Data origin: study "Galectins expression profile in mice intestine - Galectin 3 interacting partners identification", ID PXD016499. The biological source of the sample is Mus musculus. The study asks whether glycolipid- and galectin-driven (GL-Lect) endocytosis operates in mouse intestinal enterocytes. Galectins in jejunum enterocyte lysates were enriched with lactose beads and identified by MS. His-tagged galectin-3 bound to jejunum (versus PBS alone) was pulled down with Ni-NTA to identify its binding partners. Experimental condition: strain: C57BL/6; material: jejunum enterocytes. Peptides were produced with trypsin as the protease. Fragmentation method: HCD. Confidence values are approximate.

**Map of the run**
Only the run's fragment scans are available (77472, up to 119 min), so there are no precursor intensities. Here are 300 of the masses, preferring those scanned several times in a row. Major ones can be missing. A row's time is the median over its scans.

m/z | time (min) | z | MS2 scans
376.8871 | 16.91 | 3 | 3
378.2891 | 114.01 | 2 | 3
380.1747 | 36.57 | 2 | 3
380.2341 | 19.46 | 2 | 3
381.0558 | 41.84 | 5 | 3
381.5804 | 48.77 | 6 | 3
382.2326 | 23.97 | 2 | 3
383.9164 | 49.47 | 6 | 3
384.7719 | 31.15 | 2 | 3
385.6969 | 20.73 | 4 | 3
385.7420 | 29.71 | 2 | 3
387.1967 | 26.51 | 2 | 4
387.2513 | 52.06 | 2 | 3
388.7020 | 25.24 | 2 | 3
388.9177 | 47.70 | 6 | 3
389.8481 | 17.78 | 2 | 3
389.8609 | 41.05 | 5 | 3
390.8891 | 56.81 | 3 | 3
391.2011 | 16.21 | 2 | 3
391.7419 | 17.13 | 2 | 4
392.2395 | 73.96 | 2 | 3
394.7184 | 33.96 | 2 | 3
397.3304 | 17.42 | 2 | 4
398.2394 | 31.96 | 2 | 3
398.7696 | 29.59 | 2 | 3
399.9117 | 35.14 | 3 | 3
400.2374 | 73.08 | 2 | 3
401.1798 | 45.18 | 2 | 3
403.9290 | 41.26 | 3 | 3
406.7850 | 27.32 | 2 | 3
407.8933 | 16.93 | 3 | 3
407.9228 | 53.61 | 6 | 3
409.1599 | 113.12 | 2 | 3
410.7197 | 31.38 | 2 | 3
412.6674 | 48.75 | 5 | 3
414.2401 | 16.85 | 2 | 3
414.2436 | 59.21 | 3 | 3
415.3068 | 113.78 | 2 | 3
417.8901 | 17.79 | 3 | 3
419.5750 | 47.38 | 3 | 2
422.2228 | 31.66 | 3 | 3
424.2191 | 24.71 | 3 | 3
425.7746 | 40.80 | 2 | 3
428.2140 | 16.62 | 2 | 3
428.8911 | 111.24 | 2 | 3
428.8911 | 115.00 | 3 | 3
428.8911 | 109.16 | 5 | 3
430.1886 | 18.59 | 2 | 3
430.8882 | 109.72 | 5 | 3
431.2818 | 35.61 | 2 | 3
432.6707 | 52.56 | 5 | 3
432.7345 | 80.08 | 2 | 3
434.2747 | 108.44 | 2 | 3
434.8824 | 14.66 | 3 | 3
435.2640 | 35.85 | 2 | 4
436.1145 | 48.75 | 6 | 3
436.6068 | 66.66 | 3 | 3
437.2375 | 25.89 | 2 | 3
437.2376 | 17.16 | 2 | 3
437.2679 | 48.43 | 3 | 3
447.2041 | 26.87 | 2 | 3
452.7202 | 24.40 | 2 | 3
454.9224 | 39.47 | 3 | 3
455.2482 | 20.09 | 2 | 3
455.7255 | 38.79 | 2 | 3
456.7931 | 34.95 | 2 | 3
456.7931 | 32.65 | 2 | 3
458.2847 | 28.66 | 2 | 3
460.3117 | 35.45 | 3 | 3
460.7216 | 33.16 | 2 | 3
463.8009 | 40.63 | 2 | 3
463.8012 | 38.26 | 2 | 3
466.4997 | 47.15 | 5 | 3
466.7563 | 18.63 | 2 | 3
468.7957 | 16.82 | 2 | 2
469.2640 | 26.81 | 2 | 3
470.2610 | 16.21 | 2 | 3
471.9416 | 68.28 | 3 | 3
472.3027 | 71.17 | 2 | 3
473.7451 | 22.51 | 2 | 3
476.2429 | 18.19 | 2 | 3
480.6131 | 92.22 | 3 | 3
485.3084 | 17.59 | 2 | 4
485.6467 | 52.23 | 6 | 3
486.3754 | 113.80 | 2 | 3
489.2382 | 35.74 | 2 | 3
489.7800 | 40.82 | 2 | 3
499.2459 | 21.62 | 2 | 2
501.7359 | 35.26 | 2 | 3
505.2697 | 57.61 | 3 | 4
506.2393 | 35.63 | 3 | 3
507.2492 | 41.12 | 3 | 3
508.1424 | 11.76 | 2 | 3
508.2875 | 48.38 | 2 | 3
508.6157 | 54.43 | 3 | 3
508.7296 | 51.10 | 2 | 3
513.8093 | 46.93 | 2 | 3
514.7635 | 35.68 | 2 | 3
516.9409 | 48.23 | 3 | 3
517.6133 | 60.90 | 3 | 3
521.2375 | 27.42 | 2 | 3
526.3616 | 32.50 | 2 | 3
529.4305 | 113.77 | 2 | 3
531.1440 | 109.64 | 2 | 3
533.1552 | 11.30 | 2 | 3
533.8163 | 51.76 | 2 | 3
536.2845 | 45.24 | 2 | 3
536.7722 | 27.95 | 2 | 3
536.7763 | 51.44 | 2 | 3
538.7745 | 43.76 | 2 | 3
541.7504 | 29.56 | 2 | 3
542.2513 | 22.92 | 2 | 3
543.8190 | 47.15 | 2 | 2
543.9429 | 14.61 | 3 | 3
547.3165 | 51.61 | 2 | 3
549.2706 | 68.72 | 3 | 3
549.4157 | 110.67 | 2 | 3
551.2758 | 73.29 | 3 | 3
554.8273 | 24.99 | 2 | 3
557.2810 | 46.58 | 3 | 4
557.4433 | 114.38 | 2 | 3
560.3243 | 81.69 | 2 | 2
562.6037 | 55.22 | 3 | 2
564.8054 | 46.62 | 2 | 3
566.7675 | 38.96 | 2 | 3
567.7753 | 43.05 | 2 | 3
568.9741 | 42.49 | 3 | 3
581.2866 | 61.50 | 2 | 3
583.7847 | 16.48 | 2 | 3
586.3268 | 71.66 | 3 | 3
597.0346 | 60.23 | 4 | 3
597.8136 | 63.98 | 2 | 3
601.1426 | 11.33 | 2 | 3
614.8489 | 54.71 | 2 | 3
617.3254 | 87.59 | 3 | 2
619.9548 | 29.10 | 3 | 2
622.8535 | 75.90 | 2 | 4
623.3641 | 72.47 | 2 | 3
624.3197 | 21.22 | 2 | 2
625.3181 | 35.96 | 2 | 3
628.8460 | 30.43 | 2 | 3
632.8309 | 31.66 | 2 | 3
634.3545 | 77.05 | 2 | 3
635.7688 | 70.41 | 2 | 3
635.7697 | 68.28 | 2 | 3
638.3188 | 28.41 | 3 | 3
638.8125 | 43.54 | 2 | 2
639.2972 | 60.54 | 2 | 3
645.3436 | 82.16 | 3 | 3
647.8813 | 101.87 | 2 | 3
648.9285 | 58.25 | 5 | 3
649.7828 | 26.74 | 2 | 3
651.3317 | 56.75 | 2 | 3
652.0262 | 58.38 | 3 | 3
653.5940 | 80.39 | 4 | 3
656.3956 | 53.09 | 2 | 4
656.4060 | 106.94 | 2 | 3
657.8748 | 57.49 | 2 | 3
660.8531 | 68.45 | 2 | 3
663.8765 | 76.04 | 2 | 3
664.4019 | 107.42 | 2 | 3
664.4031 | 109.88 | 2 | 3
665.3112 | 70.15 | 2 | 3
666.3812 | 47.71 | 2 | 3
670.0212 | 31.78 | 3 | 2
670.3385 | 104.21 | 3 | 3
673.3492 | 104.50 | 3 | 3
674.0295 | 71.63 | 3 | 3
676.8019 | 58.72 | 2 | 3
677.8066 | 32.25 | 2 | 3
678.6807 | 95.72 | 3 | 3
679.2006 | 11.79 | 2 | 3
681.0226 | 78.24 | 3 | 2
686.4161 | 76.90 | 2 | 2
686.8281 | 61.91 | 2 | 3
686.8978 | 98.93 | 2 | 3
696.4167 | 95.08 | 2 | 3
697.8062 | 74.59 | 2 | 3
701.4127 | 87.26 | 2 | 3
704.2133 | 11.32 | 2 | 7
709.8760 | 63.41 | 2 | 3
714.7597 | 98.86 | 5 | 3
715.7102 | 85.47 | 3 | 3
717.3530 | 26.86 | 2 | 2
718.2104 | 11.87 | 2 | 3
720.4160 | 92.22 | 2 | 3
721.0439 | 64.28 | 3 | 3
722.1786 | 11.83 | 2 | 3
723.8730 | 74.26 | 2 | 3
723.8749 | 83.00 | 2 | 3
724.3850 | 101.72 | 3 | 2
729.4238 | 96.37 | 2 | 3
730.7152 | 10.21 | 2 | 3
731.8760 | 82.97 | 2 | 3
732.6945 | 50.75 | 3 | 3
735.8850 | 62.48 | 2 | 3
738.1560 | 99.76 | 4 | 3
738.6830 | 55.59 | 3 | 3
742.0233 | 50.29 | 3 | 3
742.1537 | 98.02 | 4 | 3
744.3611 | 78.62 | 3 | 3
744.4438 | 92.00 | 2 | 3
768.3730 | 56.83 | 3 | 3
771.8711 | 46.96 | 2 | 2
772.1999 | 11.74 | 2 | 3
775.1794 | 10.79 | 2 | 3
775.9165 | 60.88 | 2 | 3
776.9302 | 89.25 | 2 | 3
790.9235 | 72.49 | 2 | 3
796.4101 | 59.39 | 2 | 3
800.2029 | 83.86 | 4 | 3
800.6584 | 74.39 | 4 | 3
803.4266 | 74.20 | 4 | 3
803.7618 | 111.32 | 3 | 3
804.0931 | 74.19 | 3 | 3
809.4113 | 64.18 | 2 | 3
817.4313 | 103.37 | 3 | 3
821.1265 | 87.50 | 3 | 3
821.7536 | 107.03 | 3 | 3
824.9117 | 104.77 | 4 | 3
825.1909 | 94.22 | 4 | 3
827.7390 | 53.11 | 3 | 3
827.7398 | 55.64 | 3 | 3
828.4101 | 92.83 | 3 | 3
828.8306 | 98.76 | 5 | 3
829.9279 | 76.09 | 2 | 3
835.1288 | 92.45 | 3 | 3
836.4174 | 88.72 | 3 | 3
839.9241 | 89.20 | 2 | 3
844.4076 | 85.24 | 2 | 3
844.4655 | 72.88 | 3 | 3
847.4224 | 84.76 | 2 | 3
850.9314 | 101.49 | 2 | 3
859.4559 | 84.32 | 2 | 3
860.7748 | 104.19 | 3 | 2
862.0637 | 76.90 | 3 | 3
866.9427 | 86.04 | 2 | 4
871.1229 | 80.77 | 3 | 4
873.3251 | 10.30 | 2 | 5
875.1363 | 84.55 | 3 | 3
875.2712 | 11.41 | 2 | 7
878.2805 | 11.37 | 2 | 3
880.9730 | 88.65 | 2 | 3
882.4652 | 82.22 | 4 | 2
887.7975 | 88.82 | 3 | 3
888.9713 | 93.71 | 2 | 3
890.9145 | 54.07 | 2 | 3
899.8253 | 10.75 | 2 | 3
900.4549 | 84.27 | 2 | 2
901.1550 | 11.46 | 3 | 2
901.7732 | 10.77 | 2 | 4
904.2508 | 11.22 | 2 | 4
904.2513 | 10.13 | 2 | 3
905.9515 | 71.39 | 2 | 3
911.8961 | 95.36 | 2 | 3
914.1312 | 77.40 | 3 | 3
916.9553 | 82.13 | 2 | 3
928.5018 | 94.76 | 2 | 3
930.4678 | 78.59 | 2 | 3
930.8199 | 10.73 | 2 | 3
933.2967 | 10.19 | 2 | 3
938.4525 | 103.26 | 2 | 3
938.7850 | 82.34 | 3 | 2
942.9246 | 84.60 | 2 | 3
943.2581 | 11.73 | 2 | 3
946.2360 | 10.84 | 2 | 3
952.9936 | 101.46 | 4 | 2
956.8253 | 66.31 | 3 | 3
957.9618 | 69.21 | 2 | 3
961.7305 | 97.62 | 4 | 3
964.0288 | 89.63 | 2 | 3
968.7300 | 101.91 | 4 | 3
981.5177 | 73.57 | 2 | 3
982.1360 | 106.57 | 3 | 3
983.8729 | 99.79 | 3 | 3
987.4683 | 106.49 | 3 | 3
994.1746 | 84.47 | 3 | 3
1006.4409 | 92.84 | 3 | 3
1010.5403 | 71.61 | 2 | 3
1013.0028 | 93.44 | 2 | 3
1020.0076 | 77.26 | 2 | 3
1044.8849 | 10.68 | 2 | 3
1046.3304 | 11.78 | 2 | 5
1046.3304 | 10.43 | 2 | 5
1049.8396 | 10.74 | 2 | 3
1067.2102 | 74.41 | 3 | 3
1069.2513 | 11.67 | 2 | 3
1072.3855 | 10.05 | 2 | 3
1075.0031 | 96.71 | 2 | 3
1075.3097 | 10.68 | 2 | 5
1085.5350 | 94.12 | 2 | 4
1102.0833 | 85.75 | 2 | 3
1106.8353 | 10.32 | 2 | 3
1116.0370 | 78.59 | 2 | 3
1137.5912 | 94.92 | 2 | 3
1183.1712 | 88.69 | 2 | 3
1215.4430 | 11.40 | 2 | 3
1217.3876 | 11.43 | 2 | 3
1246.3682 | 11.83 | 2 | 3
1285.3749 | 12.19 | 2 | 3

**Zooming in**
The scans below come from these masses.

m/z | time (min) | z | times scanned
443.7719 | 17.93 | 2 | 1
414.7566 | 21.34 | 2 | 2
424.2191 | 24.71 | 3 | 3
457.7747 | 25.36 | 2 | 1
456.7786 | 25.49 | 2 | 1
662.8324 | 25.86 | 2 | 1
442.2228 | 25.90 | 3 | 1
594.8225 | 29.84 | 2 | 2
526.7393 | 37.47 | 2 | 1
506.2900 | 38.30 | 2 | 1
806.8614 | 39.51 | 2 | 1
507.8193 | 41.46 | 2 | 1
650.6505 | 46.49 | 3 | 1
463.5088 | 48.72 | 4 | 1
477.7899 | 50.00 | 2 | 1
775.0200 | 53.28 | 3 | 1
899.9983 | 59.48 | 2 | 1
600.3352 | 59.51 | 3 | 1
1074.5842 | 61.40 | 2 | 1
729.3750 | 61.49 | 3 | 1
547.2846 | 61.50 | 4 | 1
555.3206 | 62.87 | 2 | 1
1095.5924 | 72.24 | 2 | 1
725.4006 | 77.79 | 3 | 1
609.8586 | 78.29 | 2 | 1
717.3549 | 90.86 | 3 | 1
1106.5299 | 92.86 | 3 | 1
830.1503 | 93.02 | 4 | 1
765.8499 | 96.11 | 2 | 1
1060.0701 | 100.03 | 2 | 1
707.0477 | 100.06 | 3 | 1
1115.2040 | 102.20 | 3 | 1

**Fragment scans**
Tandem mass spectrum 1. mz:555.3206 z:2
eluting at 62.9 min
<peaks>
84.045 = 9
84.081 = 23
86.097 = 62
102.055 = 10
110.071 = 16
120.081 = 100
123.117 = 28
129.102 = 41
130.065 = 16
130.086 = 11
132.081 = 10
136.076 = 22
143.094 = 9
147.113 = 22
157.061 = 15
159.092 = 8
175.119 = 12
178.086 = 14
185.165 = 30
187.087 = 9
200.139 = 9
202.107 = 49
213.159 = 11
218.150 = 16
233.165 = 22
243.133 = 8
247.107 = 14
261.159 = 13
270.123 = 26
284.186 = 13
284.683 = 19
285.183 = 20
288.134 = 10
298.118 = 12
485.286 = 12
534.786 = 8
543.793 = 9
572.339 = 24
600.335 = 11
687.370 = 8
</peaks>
What it could be:
- LVEGPPALWK (prob. 60%)
Assignments: [(84.045, "immonium E-18"), (84.081, "immonium K-17"), (86.097, "immonium L/I"), (102.055, "immonium E"), (129.102, "y1-18"), (130.086, "y1-17"), (147.113, "y1"), (159.092, "immonium W"), (185.165, "a2"), (213.159, "b2")]

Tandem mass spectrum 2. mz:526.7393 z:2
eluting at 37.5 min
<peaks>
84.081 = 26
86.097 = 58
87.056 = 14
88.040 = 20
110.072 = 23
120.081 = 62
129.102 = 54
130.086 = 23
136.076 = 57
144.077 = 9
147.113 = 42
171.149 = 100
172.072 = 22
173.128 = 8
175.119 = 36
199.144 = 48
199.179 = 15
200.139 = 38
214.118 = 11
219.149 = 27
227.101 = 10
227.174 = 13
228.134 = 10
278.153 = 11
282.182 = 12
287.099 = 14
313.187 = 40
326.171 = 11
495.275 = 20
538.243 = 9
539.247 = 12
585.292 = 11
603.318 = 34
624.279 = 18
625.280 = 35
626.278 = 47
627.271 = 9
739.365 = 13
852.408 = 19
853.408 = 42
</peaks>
What it could be:
- NGDYPEVMK (prob. 99%)
Assignments: [(84.081, "immonium K-17"), (87.056, "a1"), (88.040, "immonium D"), (129.102, "y1-18"), (130.086, "y1-17"), (136.076, "immonium Y"), (144.077, "a2"), (147.113, "y1"), (172.072, "b2"), (278.153, "y2"), (287.099, "b3"), (326.171, "internal PEV"), (603.318, "y5")]

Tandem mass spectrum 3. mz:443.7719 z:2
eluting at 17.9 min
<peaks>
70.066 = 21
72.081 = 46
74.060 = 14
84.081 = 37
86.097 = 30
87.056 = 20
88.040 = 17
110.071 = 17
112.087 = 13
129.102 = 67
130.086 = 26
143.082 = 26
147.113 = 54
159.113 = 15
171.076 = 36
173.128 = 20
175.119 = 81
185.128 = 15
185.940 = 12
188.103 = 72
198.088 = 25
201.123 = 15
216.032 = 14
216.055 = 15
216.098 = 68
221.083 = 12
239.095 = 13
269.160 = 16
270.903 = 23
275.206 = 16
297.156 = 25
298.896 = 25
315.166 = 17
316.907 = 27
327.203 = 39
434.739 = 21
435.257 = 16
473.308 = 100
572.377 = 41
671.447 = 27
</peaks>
What it could be:
- NTVVPTKK (prob. 99%)
Assignments: [(70.066, "immonium P"), (72.081, "immonium V"), (74.060, "immonium T"), (84.081, "immonium K-17"), (87.056, "a1"), (129.102, "y1-18"), (130.086, "y1-17"), (147.113, "y1"), (173.128, "internal TV-28"), (188.103, "a2"), (198.088, "b2-18"), (201.123, "internal TV"), (216.098, "b2"), (275.206, "y2"), (297.156, "b3-18"), (315.166, "b3"), (327.203, "internal PTK"), (435.257, "precursor-17^2"), (473.308, "y4"), (572.377, "y5"), (671.447, "y6")]

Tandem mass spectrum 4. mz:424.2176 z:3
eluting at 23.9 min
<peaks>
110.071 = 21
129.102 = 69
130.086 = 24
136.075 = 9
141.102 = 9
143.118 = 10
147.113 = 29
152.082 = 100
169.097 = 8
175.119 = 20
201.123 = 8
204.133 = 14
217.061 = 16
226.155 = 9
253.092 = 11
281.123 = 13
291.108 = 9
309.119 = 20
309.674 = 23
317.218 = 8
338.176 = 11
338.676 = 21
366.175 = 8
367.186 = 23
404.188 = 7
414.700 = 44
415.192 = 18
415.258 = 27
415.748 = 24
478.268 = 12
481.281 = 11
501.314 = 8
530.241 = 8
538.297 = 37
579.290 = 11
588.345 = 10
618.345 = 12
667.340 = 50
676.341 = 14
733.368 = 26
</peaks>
What it could be: unassigned

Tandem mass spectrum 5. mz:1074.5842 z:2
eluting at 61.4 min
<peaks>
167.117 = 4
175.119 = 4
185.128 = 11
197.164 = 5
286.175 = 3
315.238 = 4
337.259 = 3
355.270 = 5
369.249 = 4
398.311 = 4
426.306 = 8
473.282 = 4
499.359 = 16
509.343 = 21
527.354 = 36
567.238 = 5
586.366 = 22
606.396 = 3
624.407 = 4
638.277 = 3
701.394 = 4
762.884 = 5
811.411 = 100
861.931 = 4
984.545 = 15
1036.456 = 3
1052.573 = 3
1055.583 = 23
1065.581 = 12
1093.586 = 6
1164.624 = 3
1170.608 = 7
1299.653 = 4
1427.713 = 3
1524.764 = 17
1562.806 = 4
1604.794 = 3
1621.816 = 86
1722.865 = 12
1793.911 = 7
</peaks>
What it could be:
- KILATPPQEDAPSVDIANIR (prob. 99%)
Assignments: [(175.119, "y1"), (185.128, "internal LA"), (286.175, "internal LAT"), (337.259, "b3-18"), (355.270, "b3"), (398.311, "a4"), (426.306, "b4"), (473.282, "y4"), (499.359, "a5"), (509.343, "b5-18"), (527.354, "b5"), (567.238, "internal PPQED"), (586.366, "y5"), (606.396, "b6-18"), (624.407, "b6"), (638.277, "internal PPQEDA"), (701.394, "y6"), (762.884, "y14^2"), (811.411, "y15^2"), (861.931, "y16^2"), (984.545, "y9"), (1055.583, "y10"), (1065.581, "precursor-18^2"), (1093.586, "b10"), (1164.624, "b11"), (1170.608, "y11"), (1299.653, "y12"), (1427.713, "y13"), (1524.764, "y14"), (1562.806, "b15"), (1604.794, "y15-17"), (1621.816, "y15"), (1722.865, "y16"), (1793.911, "y17")]

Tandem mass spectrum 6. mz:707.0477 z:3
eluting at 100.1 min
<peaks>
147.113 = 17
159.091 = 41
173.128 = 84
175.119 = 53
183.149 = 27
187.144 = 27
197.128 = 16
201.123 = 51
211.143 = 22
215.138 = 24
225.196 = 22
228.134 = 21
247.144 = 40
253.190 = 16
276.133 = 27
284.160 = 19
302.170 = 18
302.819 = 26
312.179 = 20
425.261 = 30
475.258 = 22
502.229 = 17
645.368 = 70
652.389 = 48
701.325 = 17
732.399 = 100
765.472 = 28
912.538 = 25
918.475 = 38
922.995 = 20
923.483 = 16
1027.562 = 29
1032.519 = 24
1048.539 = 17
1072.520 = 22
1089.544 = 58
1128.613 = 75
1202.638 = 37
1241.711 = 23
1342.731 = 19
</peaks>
What it could be:
- TVTLGGIFQLGNWSGLNSVR (prob. 99%)
Assignments: [(159.091, "immonium W"), (173.128, "a2"), (175.119, "y1"), (187.144, "internal TL-28"), (197.128, "internal TL-18"), (201.123, "b2"), (215.138, "internal TL"), (228.134, "internal LN"), (276.133, "internal FQ"), (284.160, "b3-18"), (302.170, "b3"), (475.258, "y4"), (645.368, "y6"), (732.399, "y7"), (918.475, "y8"), (1032.519, "y9"), (1072.520, "y10-17"), (1089.544, "y10"), (1202.638, "y11")]

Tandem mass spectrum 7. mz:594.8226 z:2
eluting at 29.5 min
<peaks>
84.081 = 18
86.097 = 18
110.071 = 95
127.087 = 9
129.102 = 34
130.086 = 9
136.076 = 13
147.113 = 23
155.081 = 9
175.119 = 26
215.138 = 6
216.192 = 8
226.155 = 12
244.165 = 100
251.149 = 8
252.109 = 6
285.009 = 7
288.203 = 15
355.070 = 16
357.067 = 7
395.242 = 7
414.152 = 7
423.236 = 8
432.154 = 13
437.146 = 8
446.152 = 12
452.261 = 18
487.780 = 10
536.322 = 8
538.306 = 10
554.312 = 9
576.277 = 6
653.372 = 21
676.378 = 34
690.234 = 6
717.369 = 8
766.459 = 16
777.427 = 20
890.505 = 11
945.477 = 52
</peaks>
What it could be:
- GPPPRPDLDPK (prob. 90%)
Assignments: [(84.081, "immonium K-17"), (86.097, "immonium L/I"), (127.087, "a2"), (129.102, "y1-18"), (130.086, "y1-17"), (147.113, "y1"), (155.081, "b2"), (226.155, "y2-18"), (244.165, "y2"), (676.378, "internal PPRPDL"), (717.369, "b7"), (945.477, "b9")]
Probable second peptide in the scan: ITAHLVHELR (2+, m/z 594.85): y1 175.119, b2 215.138, y2 288.203, b4 423.236, b5 536.322, y5 653.372, y6 766.459

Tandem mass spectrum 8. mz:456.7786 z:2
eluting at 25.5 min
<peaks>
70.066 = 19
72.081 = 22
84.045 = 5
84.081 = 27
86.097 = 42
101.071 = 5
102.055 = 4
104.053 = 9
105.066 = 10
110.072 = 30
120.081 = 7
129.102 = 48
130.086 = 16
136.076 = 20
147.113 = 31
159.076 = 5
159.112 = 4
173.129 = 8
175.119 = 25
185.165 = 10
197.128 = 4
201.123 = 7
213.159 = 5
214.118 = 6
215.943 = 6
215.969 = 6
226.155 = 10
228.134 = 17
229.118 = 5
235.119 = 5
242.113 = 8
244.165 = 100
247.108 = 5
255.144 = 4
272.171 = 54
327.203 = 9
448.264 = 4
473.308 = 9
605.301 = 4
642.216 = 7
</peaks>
What it could be:
- (+26.02)-NTVVPTKK (prob. 35%)
Assignments: [(70.066, "immonium P"), (72.081, "immonium V"), (84.081, "immonium K-17"), (129.102, "y1-18"), (130.086, "y1-17"), (147.113, "y1"), (214.118, "a2"), (242.113, "b2"), (448.264, "precursor-17^2"), (473.308, "y4")]

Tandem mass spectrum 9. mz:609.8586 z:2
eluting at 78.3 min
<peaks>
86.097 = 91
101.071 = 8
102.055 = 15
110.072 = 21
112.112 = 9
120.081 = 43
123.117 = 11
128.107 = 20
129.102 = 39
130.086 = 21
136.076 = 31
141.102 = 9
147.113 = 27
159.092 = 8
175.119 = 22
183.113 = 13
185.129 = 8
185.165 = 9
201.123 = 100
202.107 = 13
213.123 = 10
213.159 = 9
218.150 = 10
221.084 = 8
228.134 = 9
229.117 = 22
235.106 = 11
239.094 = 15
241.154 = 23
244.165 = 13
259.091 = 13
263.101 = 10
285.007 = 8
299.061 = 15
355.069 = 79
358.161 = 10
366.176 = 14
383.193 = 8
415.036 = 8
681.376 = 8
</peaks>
What it could be: no reliable match

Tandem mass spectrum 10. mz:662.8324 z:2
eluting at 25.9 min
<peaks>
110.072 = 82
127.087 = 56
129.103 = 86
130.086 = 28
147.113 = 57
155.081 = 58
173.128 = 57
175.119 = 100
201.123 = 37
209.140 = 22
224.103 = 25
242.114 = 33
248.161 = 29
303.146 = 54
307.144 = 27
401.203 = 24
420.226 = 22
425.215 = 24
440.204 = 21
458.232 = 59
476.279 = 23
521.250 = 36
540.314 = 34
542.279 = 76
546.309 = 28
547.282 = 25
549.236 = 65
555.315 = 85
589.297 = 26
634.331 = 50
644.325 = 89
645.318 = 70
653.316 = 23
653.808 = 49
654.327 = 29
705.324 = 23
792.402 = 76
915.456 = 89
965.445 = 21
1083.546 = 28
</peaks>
What it could be:
- GPSPAPLHQHHF (prob. 99%)
Assignments: [(110.072, "immonium H"), (127.087, "a2"), (155.081, "b2"), (224.103, "b3-18"), (242.114, "b3"), (303.146, "y2"), (440.204, "y3"), (458.232, "y7^2"), (542.279, "y9^2"), (705.324, "y5"), (915.456, "y7"), (1083.546, "y9")]

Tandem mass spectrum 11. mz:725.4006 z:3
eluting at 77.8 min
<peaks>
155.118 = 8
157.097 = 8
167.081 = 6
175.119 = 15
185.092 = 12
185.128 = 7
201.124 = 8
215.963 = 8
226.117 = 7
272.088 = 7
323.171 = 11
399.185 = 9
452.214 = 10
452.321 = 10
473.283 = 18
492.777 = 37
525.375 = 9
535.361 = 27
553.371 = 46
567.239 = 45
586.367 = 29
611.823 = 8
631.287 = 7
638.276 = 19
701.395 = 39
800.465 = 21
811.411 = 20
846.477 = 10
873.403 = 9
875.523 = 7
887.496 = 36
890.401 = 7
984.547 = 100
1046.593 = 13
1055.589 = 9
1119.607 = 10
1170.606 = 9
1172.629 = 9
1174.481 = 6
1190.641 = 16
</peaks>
Relative to scan 5, the neutral mass is about 26.03 Da heavier. The peaks in common include that scan's y1, y4, y5, y6, y9, y10, y11 and y15^2. Moved by the same mass: that scan's b4 to 452.321, b5 to 553.371, b10 to 1119.607, b11 to 1190.641.
What it could be:
- (+26.02)-KILATPPQEDAPSVDIANIR (prob. 90%)
Assignments: [(155.118, "b1"), (157.097, "internal PS-28"), (167.081, "internal PS-18"), (175.119, "y1"), (185.092, "internal PS"), (185.128, "internal LA"), (226.117, "internal PQ"), (323.171, "internal PPQ"), (399.185, "internal PSVD"), (452.214, "internal PPQE"), (452.321, "b4"), (473.283, "y4"), (492.777, "y9^2"), (525.375, "a5"), (535.361, "b5-18"), (553.371, "b5"), (567.239, "internal PPQED"), (586.367, "y5"), (638.276, "internal PPQEDA"), (701.395, "y6"), (800.465, "y7"), (811.411, "y15^2"), (887.496, "y8"), (984.547, "y9"), (1055.589, "y10"), (1119.607, "b10"), (1170.606, "y11"), (1172.629, "b11-18"), (1190.641, "b11")]

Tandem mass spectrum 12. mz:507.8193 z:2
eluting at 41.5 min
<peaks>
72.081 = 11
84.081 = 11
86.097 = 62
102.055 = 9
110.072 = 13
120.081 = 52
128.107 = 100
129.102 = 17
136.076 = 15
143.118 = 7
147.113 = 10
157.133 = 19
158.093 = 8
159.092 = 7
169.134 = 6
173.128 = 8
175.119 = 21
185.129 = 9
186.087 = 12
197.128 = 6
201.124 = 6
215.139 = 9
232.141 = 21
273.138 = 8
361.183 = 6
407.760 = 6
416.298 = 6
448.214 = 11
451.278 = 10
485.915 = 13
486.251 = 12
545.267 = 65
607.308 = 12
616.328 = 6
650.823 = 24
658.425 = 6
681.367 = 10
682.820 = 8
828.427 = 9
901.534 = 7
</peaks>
What it could be:
- KDIELLKR (prob. 80%)
Assignments: [(84.081, "immonium K-17"), (86.097, "immonium L/I"), (102.055, "immonium E"), (158.093, "y1-17"), (175.119, "y1"), (416.298, "y3"), (486.251, "b4"), (658.425, "y5")]

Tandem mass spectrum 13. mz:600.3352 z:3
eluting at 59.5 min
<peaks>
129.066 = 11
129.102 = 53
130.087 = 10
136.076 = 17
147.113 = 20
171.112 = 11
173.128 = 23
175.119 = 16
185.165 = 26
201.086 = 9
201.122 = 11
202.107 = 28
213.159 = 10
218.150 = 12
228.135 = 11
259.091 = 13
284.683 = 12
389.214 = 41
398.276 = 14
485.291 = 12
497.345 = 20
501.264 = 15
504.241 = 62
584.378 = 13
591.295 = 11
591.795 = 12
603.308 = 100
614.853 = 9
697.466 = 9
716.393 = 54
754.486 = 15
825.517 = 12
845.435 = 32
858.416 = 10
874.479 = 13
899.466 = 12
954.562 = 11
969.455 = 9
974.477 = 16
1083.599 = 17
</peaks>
What it could be:
- GVKLVSIGAEEIVDGNAK (prob. 99%)
Assignments: [(129.066, "internal GA"), (129.102, "a2"), (130.087, "y1-17"), (147.113, "y1"), (171.112, "internal IG"), (185.165, "internal LV-28"), (201.086, "internal AE"), (201.122, "y2-17"), (213.159, "internal LV"), (218.150, "y2"), (259.091, "internal EE"), (389.214, "y4"), (398.276, "b4"), (497.345, "b5"), (504.241, "y5"), (584.378, "b6"), (603.308, "y6"), (697.466, "b7"), (716.393, "y7"), (754.486, "b8"), (825.517, "b9"), (845.435, "y8"), (954.562, "b10"), (974.477, "y9"), (1083.599, "b11")]

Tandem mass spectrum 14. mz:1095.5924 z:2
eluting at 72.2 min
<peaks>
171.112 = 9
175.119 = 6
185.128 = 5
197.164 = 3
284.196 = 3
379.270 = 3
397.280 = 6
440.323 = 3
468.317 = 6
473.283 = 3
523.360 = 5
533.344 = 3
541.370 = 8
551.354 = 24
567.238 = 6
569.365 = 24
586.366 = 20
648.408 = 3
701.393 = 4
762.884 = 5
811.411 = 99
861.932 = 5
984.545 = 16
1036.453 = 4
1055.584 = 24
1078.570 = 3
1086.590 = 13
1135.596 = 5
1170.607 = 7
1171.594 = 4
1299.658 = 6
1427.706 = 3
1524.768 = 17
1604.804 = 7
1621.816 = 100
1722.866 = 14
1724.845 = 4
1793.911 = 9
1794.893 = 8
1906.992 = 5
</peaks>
Relative to scan 5, this peptide measures about 42.02 Da heavier. Shared peaks include that scan's y13, y14, y14^2, y15, y15^2, y16, y16^2 and y17. Moved by the same mass: scan 5's b3 to 397.280, b4 to 468.317, b5 to 569.365, b10 to 1135.596, b15 to 1604.804.
What it could be:
- (+42.01)-KILATPPQEDAPSVDIANIR (prob. 90%)
Assignments: [(171.112, "b1"), (175.119, "y1"), (185.128, "internal LA"), (284.196, "b2"), (379.270, "b3-18"), (397.280, "b3"), (440.323, "a4"), (468.317, "b4"), (473.283, "y4"), (541.370, "a5"), (551.354, "b5-18"), (567.238, "internal PPQED"), (569.365, "b5"), (586.366, "y5"), (648.408, "b6-18"), (701.393, "y6"), (762.884, "y14^2"), (811.411, "y15^2"), (861.932, "y16^2"), (984.545, "y9"), (1055.584, "y10"), (1086.590, "precursor-18^2"), (1135.596, "b10"), (1170.607, "y11"), (1299.658, "y12"), (1427.706, "y13"), (1524.768, "y14"), (1604.804, "b15"), (1621.816, "y15"), (1722.866, "y16"), (1793.911, "y17"), (1906.992, "y18")]

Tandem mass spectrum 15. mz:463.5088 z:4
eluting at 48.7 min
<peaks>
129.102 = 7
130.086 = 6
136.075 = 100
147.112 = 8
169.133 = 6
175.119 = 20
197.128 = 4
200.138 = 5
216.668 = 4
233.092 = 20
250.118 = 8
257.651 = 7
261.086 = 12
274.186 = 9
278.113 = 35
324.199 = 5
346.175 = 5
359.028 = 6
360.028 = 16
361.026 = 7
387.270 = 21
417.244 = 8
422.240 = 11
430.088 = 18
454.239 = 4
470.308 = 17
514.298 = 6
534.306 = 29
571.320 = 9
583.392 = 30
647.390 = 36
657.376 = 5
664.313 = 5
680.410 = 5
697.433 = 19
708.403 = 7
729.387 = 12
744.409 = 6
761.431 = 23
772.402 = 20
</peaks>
What it could be:
- YIHDKSPAIAALGPIER (prob. 90%)
Assignments: [(136.075, "immonium Y"), (175.119, "y1"), (257.651, "y4^2"), (417.244, "y3"), (514.298, "y4"), (571.320, "y5")]

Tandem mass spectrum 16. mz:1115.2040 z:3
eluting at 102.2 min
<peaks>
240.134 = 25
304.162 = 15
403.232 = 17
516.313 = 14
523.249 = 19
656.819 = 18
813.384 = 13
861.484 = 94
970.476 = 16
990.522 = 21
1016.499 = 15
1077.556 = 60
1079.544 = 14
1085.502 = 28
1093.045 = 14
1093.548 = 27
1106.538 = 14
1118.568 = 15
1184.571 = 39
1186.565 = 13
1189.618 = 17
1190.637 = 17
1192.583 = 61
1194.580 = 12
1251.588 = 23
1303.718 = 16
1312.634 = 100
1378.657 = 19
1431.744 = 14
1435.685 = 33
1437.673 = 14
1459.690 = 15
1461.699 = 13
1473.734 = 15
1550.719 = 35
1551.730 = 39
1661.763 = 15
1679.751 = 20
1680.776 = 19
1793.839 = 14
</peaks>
What it could be:
- (+26.02)-TVC(+57.02)IYGHLDVQPAALEDGWDSEPFTLVER (prob. 30%)
Assignments: [(240.134, "internal PAA"), (304.162, "y2"), (403.232, "y3"), (516.313, "y4"), (656.819, "b11^2"), (861.484, "y7"), (970.476, "b8"), (990.522, "y8"), (1016.499, "y18^2"), (1077.556, "y9"), (1085.502, "b9"), (1184.571, "b10"), (1192.583, "y10"), (1312.634, "b11"), (1378.657, "y11"), (1435.685, "y12"), (1550.719, "y13"), (1551.730, "y13 isotope"), (1661.763, "y14-18"), (1679.751, "y14")]

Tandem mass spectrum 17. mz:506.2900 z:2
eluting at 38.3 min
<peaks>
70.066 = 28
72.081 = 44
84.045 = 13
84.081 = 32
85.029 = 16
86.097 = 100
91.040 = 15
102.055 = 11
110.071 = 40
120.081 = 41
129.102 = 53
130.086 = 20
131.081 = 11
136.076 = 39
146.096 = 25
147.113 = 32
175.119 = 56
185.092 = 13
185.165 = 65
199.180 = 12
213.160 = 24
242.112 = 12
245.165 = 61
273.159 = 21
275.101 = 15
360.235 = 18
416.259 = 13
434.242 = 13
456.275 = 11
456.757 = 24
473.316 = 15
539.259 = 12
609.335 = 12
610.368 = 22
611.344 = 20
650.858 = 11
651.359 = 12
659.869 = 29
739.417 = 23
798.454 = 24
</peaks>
What it could be:
- (+26.02)-VFEHIGKR (prob. 60%)
Assignments: [(72.081, "immonium V"), (84.045, "immonium E-18"), (84.081, "immonium K-17"), (86.097, "immonium L/I"), (102.055, "immonium E"), (110.071, "immonium H"), (120.081, "immonium F"), (175.119, "y1"), (245.165, "a2"), (273.159, "b2"), (360.235, "y3"), (473.316, "y4"), (539.259, "b4"), (610.368, "y5"), (739.417, "y6")]

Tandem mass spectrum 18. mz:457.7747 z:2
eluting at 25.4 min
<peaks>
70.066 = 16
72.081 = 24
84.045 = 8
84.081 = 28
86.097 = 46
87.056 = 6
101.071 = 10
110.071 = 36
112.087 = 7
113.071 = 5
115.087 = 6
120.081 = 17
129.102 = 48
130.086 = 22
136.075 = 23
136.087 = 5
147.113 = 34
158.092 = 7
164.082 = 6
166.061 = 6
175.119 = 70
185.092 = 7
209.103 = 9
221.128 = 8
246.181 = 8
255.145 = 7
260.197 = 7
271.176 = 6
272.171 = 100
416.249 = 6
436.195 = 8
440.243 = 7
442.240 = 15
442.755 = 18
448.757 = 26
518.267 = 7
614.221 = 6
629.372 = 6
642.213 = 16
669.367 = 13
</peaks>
What it could be:
- RAVDLNVK (prob. 55%)
Assignments: [(72.081, "immonium V"), (84.081, "immonium K-17"), (86.097, "immonium L/I"), (87.056, "immonium N"), (112.087, "immonium R-17"), (129.102, "y1-18"), (130.086, "y1-17"), (147.113, "y1"), (246.181, "y2"), (442.240, "b4"), (669.367, "b6")]

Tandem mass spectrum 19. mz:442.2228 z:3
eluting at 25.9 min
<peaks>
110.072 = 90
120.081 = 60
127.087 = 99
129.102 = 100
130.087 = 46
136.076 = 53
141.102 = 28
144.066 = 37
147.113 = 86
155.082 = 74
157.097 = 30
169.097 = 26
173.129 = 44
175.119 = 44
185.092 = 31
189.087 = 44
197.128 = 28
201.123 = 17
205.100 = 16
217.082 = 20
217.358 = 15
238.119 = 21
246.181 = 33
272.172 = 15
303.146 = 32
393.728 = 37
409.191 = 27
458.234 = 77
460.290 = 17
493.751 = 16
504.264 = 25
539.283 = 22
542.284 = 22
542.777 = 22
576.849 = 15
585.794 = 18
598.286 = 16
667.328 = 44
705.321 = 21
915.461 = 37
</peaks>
Same neutral mass as scan 10, in a different charge state and at about the same time. The peaks in common include that scan's b2, y2, y5, y7, y7^2 and y9^2.
What it could be:
- GPSPAPLHQHHF (prob. 99%)
Assignments: [(110.072, "immonium H"), (120.081, "immonium F"), (127.087, "a2"), (155.082, "b2"), (303.146, "y2"), (458.234, "y7^2"), (493.751, "y8^2"), (542.284, "y9^2"), (585.794, "y10^2"), (705.321, "y5"), (915.461, "y7")]

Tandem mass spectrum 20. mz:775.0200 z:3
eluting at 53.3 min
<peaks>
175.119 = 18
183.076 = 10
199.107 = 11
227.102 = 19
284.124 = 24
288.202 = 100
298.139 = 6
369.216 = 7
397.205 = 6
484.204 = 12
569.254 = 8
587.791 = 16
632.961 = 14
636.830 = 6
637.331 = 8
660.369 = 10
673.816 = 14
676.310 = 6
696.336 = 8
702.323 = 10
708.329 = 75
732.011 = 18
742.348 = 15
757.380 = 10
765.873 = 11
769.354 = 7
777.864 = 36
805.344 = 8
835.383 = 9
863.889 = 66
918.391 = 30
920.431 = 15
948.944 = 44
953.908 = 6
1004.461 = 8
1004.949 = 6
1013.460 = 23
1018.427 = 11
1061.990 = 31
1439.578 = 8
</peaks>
What it could be:
- (+42.01)-SAPEGLGDAHGDADRGDLSGDLR (prob. 99%)
Assignments: [(175.119, "y1"), (183.076, "b2-18"), (199.107, "internal PE-28"), (227.102, "internal PE"), (284.124, "internal PEG"), (288.202, "y2"), (298.139, "b3"), (397.205, "internal PEGL"), (484.204, "b5"), (569.254, "internal PEGLGD"), (587.791, "y11^2"), (660.369, "y6"), (673.816, "y13^2"), (708.329, "y21^3"), (732.011, "y22^3"), (742.348, "y14^2"), (757.380, "y7-18"), (769.354, "precursor-17^3"), (777.864, "y15^2"), (835.383, "y16^2"), (863.889, "y17^2"), (920.431, "y18^2"), (948.944, "y19^2"), (1004.461, "y20-18^2"), (1004.949, "y20-17^2"), (1013.460, "y20^2"), (1018.427, "b21^2"), (1061.990, "y21^2")]

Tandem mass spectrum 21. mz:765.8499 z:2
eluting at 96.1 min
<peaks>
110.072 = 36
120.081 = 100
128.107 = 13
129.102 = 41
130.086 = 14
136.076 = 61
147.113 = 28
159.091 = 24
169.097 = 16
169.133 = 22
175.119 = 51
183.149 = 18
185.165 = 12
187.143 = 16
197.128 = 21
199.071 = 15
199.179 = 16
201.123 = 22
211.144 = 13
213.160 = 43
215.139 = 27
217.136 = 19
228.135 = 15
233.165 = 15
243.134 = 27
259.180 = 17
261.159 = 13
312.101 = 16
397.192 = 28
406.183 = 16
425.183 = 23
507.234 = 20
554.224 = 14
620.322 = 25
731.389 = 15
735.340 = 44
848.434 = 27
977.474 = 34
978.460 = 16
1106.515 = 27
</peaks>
What it could be:
- C(+39.99)PALEELDLTAC(+57.02)R (prob. 70%)
Assignments: [(175.119, "y1"), (312.101, "b3"), (397.192, "a4"), (406.183, "y3"), (425.183, "b4"), (507.234, "y4"), (554.224, "b5"), (620.322, "y5"), (735.340, "y6"), (848.434, "y7"), (977.474, "y8"), (1106.515, "y9")]

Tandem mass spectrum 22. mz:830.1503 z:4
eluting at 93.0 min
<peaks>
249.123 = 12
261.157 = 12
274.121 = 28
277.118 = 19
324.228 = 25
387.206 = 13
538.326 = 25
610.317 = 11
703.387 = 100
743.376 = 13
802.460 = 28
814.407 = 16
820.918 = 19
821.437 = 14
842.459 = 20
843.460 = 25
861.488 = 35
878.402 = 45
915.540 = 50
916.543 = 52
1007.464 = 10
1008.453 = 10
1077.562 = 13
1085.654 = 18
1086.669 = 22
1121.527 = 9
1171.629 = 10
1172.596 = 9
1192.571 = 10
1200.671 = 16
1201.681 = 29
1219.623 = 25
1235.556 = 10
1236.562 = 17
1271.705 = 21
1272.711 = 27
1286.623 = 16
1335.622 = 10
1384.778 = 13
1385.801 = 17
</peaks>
What it could be:
- TVC(+57.02)IYGHLDVQPAALEDGWDSEPFTLVER (prob. 60%)
Assignments: [(843.460, "y7-18"), (861.488, "y7"), (1007.464, "y18-18^2"), (1077.562, "y9"), (1121.527, "y20-17^2"), (1192.571, "y10"), (1286.623, "b11")]

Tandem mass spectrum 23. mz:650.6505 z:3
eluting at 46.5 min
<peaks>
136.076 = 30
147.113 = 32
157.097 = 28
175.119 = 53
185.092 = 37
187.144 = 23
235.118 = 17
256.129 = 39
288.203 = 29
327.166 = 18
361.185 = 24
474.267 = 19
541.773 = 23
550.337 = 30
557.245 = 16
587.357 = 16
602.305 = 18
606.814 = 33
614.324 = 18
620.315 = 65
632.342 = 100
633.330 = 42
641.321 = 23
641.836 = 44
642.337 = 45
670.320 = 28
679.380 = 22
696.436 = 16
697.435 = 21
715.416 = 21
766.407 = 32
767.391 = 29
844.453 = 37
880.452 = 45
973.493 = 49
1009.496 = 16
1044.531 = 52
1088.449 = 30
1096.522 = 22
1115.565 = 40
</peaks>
What it could be:
- HPVTGQFSSENSEYVLR (prob. 99%)
Assignments: [(136.076, "immonium Y"), (175.119, "y1"), (235.118, "b2"), (288.203, "y2"), (550.337, "y4"), (602.305, "b6-18"), (620.315, "b6"), (679.380, "y5"), (766.407, "y6"), (767.391, "b7"), (880.452, "y7"), (1009.496, "y8"), (1096.522, "y9")]

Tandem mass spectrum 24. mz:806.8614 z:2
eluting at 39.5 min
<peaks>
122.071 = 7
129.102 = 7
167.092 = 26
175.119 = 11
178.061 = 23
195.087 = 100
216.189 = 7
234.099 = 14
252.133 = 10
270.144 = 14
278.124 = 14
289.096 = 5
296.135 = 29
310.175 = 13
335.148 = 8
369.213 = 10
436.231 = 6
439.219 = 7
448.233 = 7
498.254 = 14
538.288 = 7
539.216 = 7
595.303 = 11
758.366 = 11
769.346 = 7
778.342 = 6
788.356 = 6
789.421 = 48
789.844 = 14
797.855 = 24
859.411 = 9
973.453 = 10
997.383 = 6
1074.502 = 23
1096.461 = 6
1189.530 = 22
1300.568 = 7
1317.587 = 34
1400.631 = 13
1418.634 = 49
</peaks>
What it could be:
- GHTQDTNTYFLC(+57.02)R (prob. 99%)
Assignments: [(167.092, "a2"), (175.119, "y1"), (195.087, "b2"), (278.124, "b3-18"), (296.135, "b3"), (335.148, "y2"), (448.233, "y3"), (539.216, "b5"), (595.303, "y4"), (758.366, "y5"), (769.346, "y12-18^2"), (797.855, "precursor-18^2"), (859.411, "y6"), (973.453, "y7"), (1074.502, "y8"), (1189.530, "y9"), (1300.568, "y10-17"), (1317.587, "y10"), (1400.631, "y11-18"), (1418.634, "y11")]

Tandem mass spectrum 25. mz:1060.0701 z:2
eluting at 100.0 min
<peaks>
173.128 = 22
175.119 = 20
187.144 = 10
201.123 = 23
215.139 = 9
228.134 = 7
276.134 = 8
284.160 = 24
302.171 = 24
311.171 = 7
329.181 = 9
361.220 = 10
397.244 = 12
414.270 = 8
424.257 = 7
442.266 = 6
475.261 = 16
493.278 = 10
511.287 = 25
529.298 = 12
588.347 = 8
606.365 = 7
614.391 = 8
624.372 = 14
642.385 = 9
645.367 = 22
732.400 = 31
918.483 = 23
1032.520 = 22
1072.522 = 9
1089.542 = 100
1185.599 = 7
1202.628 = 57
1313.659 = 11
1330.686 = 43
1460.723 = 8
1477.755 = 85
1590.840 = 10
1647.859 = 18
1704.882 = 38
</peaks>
Same neutral mass as scan 6, in a different charge state and at about the same time. Shared peaks include scan 6's y1, y4, y6, y7, y8, y9, y10 and y11.
What it could be:
- TVTLGGIFQLGNWSGLNSVR (prob. 99%)
Assignments: [(173.128, "a2"), (175.119, "y1"), (187.144, "internal TL-28"), (201.123, "b2"), (215.139, "internal TL"), (228.134, "internal LN"), (276.134, "internal FQ"), (284.160, "b3-18"), (302.171, "b3"), (329.181, "internal TLGG"), (361.220, "y3"), (397.244, "b4-18"), (475.261, "y4"), (511.287, "b6-18"), (529.298, "b6"), (588.347, "y5"), (614.391, "a7"), (624.372, "b7-18"), (642.385, "b7"), (645.367, "y6"), (732.400, "y7"), (918.483, "y8"), (1032.520, "y9"), (1072.522, "y10-17"), (1089.542, "y10"), (1185.599, "y11-17"), (1202.628, "y11"), (1313.659, "y12-17"), (1330.686, "y12"), (1460.723, "y13-17"), (1477.755, "y13"), (1590.840, "y14"), (1647.859, "y15"), (1704.882, "y16")]

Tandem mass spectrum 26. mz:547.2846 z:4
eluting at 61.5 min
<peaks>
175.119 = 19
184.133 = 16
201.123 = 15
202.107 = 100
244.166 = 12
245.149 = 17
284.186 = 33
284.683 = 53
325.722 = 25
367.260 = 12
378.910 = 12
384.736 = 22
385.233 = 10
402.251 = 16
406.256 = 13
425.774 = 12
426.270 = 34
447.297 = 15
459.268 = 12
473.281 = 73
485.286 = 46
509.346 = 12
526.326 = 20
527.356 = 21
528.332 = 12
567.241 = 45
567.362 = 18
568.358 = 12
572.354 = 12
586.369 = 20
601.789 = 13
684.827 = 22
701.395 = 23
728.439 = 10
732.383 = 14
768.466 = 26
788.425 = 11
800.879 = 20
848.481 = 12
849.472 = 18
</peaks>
What it could be:
- KILATPPQEDAPSVDIANIR + a calcium ion in place of two protons (+37.947 Da) (site open) (prob. 40%)
Assignments: [(175.119, "y1"), (402.251, "y3"), (473.281, "y4"), (509.346, "b5-18"), (527.356, "b5"), (586.369, "y5"), (601.789, "b11^2"), (684.827, "b13-18^2"), (701.395, "y6"), (800.879, "b15^2")]

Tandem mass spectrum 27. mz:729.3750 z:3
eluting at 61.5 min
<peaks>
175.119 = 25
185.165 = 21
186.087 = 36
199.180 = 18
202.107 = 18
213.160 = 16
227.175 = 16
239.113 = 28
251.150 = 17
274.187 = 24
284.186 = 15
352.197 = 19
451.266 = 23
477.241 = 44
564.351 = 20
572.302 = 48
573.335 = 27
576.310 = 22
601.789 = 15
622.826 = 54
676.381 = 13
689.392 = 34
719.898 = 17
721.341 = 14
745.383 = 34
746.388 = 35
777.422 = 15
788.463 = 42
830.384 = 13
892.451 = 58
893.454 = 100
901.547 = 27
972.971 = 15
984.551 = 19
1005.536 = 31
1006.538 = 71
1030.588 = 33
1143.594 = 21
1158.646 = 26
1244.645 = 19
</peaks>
What it could be:
- KILATPPQEDAPSVDIANIR with a calcium ion in place of two protons (+37.947 Da) (unlocalised) (prob. 15%)
- QIEEQTKKAQQELEEQAR (prob. 10%)
More than one peptide fits the precursor and some of the fragments.
Assignments (best match): [(175.119, "y1"), (601.789, "b11^2"), (830.384, "y15^2"), (972.971, "y18^2"), (984.551, "y9")]

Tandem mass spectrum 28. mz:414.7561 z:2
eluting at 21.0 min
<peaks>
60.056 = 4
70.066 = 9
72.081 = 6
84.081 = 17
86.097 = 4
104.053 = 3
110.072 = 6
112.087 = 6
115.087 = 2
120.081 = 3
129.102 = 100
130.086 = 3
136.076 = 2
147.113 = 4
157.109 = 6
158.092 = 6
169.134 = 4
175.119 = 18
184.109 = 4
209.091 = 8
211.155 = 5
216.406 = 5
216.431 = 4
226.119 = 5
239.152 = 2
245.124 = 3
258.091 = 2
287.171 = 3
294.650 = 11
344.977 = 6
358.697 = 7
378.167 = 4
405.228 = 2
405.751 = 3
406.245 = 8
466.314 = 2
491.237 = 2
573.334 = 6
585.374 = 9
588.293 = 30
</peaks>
What it could be:
- RVPLTSR (prob. 95%)
Assignments: [(70.066, "immonium P"), (72.081, "immonium V"), (86.097, "immonium L/I"), (112.087, "immonium R-17"), (157.109, "y1-18"), (158.092, "y1-17"), (175.119, "y1"), (239.152, "b2-17"), (245.124, "y2-17"), (287.171, "y5^2"), (405.751, "precursor-18^2"), (406.245, "precursor-17^2"), (466.314, "b4"), (573.334, "y5")]

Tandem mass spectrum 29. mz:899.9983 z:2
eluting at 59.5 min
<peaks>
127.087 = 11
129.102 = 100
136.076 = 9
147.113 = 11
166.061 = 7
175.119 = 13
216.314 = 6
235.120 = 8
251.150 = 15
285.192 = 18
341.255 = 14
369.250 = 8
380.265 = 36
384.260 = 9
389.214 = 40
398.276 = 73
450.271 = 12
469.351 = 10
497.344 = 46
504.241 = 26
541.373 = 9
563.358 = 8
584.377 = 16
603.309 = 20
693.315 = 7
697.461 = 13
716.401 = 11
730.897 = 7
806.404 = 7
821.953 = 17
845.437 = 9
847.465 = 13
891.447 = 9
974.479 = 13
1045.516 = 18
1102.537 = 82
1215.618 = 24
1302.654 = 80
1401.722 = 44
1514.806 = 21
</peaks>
The same neutral mass as scan 13, in a different charge state and at about the same time. Recurring here: scan 13's b6, b7, y1, y4, y5, y6, y8 and y9.
What it could be:
- GVKLVSIGAEEIVDGNAK (prob. 99%)
Assignments: [(129.102, "a2"), (147.113, "y1"), (285.192, "b3"), (341.255, "internal VKL"), (380.265, "b4-18"), (389.214, "y4"), (398.276, "b4"), (469.351, "a5"), (497.344, "b5"), (504.241, "y5"), (584.377, "b6"), (603.309, "y6"), (697.461, "b7"), (821.953, "y16^2"), (845.437, "y8"), (974.479, "y9"), (1045.516, "y10"), (1102.537, "y11"), (1215.618, "y12"), (1302.654, "y13"), (1401.722, "y14"), (1514.806, "y15")]

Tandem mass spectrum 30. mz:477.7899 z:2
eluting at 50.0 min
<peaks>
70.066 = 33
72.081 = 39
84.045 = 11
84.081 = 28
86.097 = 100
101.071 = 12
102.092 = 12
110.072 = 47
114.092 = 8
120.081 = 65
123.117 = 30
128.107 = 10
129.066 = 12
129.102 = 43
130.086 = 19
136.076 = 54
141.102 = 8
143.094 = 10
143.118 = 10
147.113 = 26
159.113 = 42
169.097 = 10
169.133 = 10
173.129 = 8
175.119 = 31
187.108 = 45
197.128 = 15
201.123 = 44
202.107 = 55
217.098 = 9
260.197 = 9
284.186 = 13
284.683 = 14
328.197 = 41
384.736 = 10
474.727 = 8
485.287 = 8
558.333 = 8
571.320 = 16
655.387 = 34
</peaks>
What it could be:
- SVLPALQAR (prob. 99%)
Assignments: [(70.066, "immonium P"), (72.081, "immonium V"), (84.045, "immonium Q-17"), (86.097, "immonium L/I"), (101.071, "immonium Q"), (159.113, "a2"), (169.097, "b2-18"), (175.119, "y1"), (187.108, "b2"), (328.197, "y6^2"), (384.736, "y7^2"), (558.333, "y5"), (655.387, "y6")]

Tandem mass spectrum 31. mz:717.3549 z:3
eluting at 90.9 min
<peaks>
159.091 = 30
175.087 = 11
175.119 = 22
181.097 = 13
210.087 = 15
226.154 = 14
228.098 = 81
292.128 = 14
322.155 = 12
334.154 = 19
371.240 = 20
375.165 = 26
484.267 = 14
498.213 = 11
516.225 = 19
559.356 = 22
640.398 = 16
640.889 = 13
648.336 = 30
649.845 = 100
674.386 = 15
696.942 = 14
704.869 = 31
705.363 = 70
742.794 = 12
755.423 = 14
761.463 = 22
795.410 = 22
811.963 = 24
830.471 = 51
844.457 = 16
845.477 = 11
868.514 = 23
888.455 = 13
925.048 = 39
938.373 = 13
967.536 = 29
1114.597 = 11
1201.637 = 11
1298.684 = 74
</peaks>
What it could be:
- (+42.01)-ANFWYQPSFHGVDLSALR (prob. 85%)
Assignments: [(159.091, "immonium W"), (175.119, "y1"), (210.087, "b2-18"), (228.098, "b2"), (292.128, "internal YQ"), (334.154, "internal FW"), (375.165, "b3"), (484.267, "y9^2"), (559.356, "y5"), (649.845, "y12^2"), (674.386, "y6"), (704.869, "y13-18^2"), (705.363, "y13-17^2"), (795.410, "y14^2"), (830.471, "y8"), (888.455, "y15^2"), (967.536, "y9"), (1114.597, "y10"), (1201.637, "y11"), (1298.684, "y12")]

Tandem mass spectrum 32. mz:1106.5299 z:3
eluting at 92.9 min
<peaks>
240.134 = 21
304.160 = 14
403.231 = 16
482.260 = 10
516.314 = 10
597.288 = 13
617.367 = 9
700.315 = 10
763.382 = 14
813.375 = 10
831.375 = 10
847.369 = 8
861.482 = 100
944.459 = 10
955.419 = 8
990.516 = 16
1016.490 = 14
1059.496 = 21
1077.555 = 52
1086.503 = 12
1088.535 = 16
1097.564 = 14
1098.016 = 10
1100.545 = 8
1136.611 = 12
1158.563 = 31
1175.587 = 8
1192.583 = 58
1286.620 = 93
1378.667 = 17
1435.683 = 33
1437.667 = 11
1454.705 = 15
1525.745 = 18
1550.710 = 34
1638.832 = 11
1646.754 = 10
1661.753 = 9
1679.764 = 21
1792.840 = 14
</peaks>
What it could be:
- TVC(+57.02)IYGHLDVQPAALEDGWDSEPFTLVER (prob. 99%)
Assignments: [(240.134, "internal PAA"), (304.160, "y2"), (403.231, "y3"), (482.260, "internal PAALE"), (516.314, "y4"), (597.288, "internal PAALED"), (617.367, "y5"), (763.382, "b14^2"), (813.375, "b7-18"), (831.375, "b7"), (861.482, "y7"), (944.459, "b8"), (990.516, "y8"), (1016.490, "y18^2"), (1059.496, "b9"), (1077.555, "y9"), (1158.563, "b10"), (1192.583, "y10"), (1286.620, "b11"), (1378.667, "y11"), (1435.683, "y12"), (1437.667, "b13-17"), (1454.705, "b13"), (1525.745, "b14"), (1550.710, "y13"), (1638.832, "b15"), (1661.753, "y14-18"), (1679.764, "y14"), (1792.840, "y15")]

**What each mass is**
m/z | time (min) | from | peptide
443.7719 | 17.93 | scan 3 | NTVVPTKK
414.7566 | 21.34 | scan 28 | RVPLTSR
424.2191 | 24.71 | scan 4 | unknown
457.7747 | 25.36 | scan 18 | RAVDLNVK (uncertain)
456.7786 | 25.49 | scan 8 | (+26.02)-NTVVPTKK (only a guess)
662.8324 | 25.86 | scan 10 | GPSPAPLHQHHF
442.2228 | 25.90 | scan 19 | GPSPAPLHQHHF
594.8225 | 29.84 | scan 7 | GPPPRPDLDPK
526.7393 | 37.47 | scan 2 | NGDYPEVMK
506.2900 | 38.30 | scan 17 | (+26.02)-VFEHIGKR (uncertain)
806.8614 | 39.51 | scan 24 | GHTQDTNTYFLC(+57.02)R
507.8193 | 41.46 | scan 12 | KDIELLKR (uncertain)
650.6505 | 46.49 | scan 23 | HPVTGQFSSENSEYVLR
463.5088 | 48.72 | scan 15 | YIHDKSPAIAALGPIER
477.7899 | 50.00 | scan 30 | SVLPALQAR
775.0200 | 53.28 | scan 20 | (+42.01)-SAPEGLGDAHGDADRGDLSGDLR
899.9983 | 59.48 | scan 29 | GVKLVSIGAEEIVDGNAK
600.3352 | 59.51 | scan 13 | GVKLVSIGAEEIVDGNAK
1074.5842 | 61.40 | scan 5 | KILATPPQEDAPSVDIANIR
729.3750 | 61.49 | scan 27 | KILATPPQEDAPSVDIANIR + a calcium ion in place of two protons (+37.947 Da) (site open) (only a guess)
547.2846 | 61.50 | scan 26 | KILATPPQEDAPSVDIANIR and a calcium ion in place of two protons (+37.947 Da), position not fixed by the fragments (only a guess)
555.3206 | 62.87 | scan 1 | LVEGPPALWK (uncertain)
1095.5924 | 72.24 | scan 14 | (+42.01)-KILATPPQEDAPSVDIANIR
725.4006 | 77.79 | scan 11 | (+26.02)-KILATPPQEDAPSVDIANIR
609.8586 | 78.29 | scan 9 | unknown
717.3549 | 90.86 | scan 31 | (+42.01)-ANFWYQPSFHGVDLSALR
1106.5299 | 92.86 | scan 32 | TVC(+57.02)IYGHLDVQPAALEDGWDSEPFTLVER
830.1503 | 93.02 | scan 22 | TVC(+57.02)IYGHLDVQPAALEDGWDSEPFTLVER (uncertain)
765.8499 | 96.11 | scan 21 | C(+39.99)PALEELDLTAC(+57.02)R (uncertain)
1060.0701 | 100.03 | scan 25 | TVTLGGIFQLGNWSGLNSVR
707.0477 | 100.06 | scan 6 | TVTLGGIFQLGNWSGLNSVR
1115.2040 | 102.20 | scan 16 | (+26.02)-TVC(+57.02)IYGHLDVQPAALEDGWDSEPFTLVER (only a guess)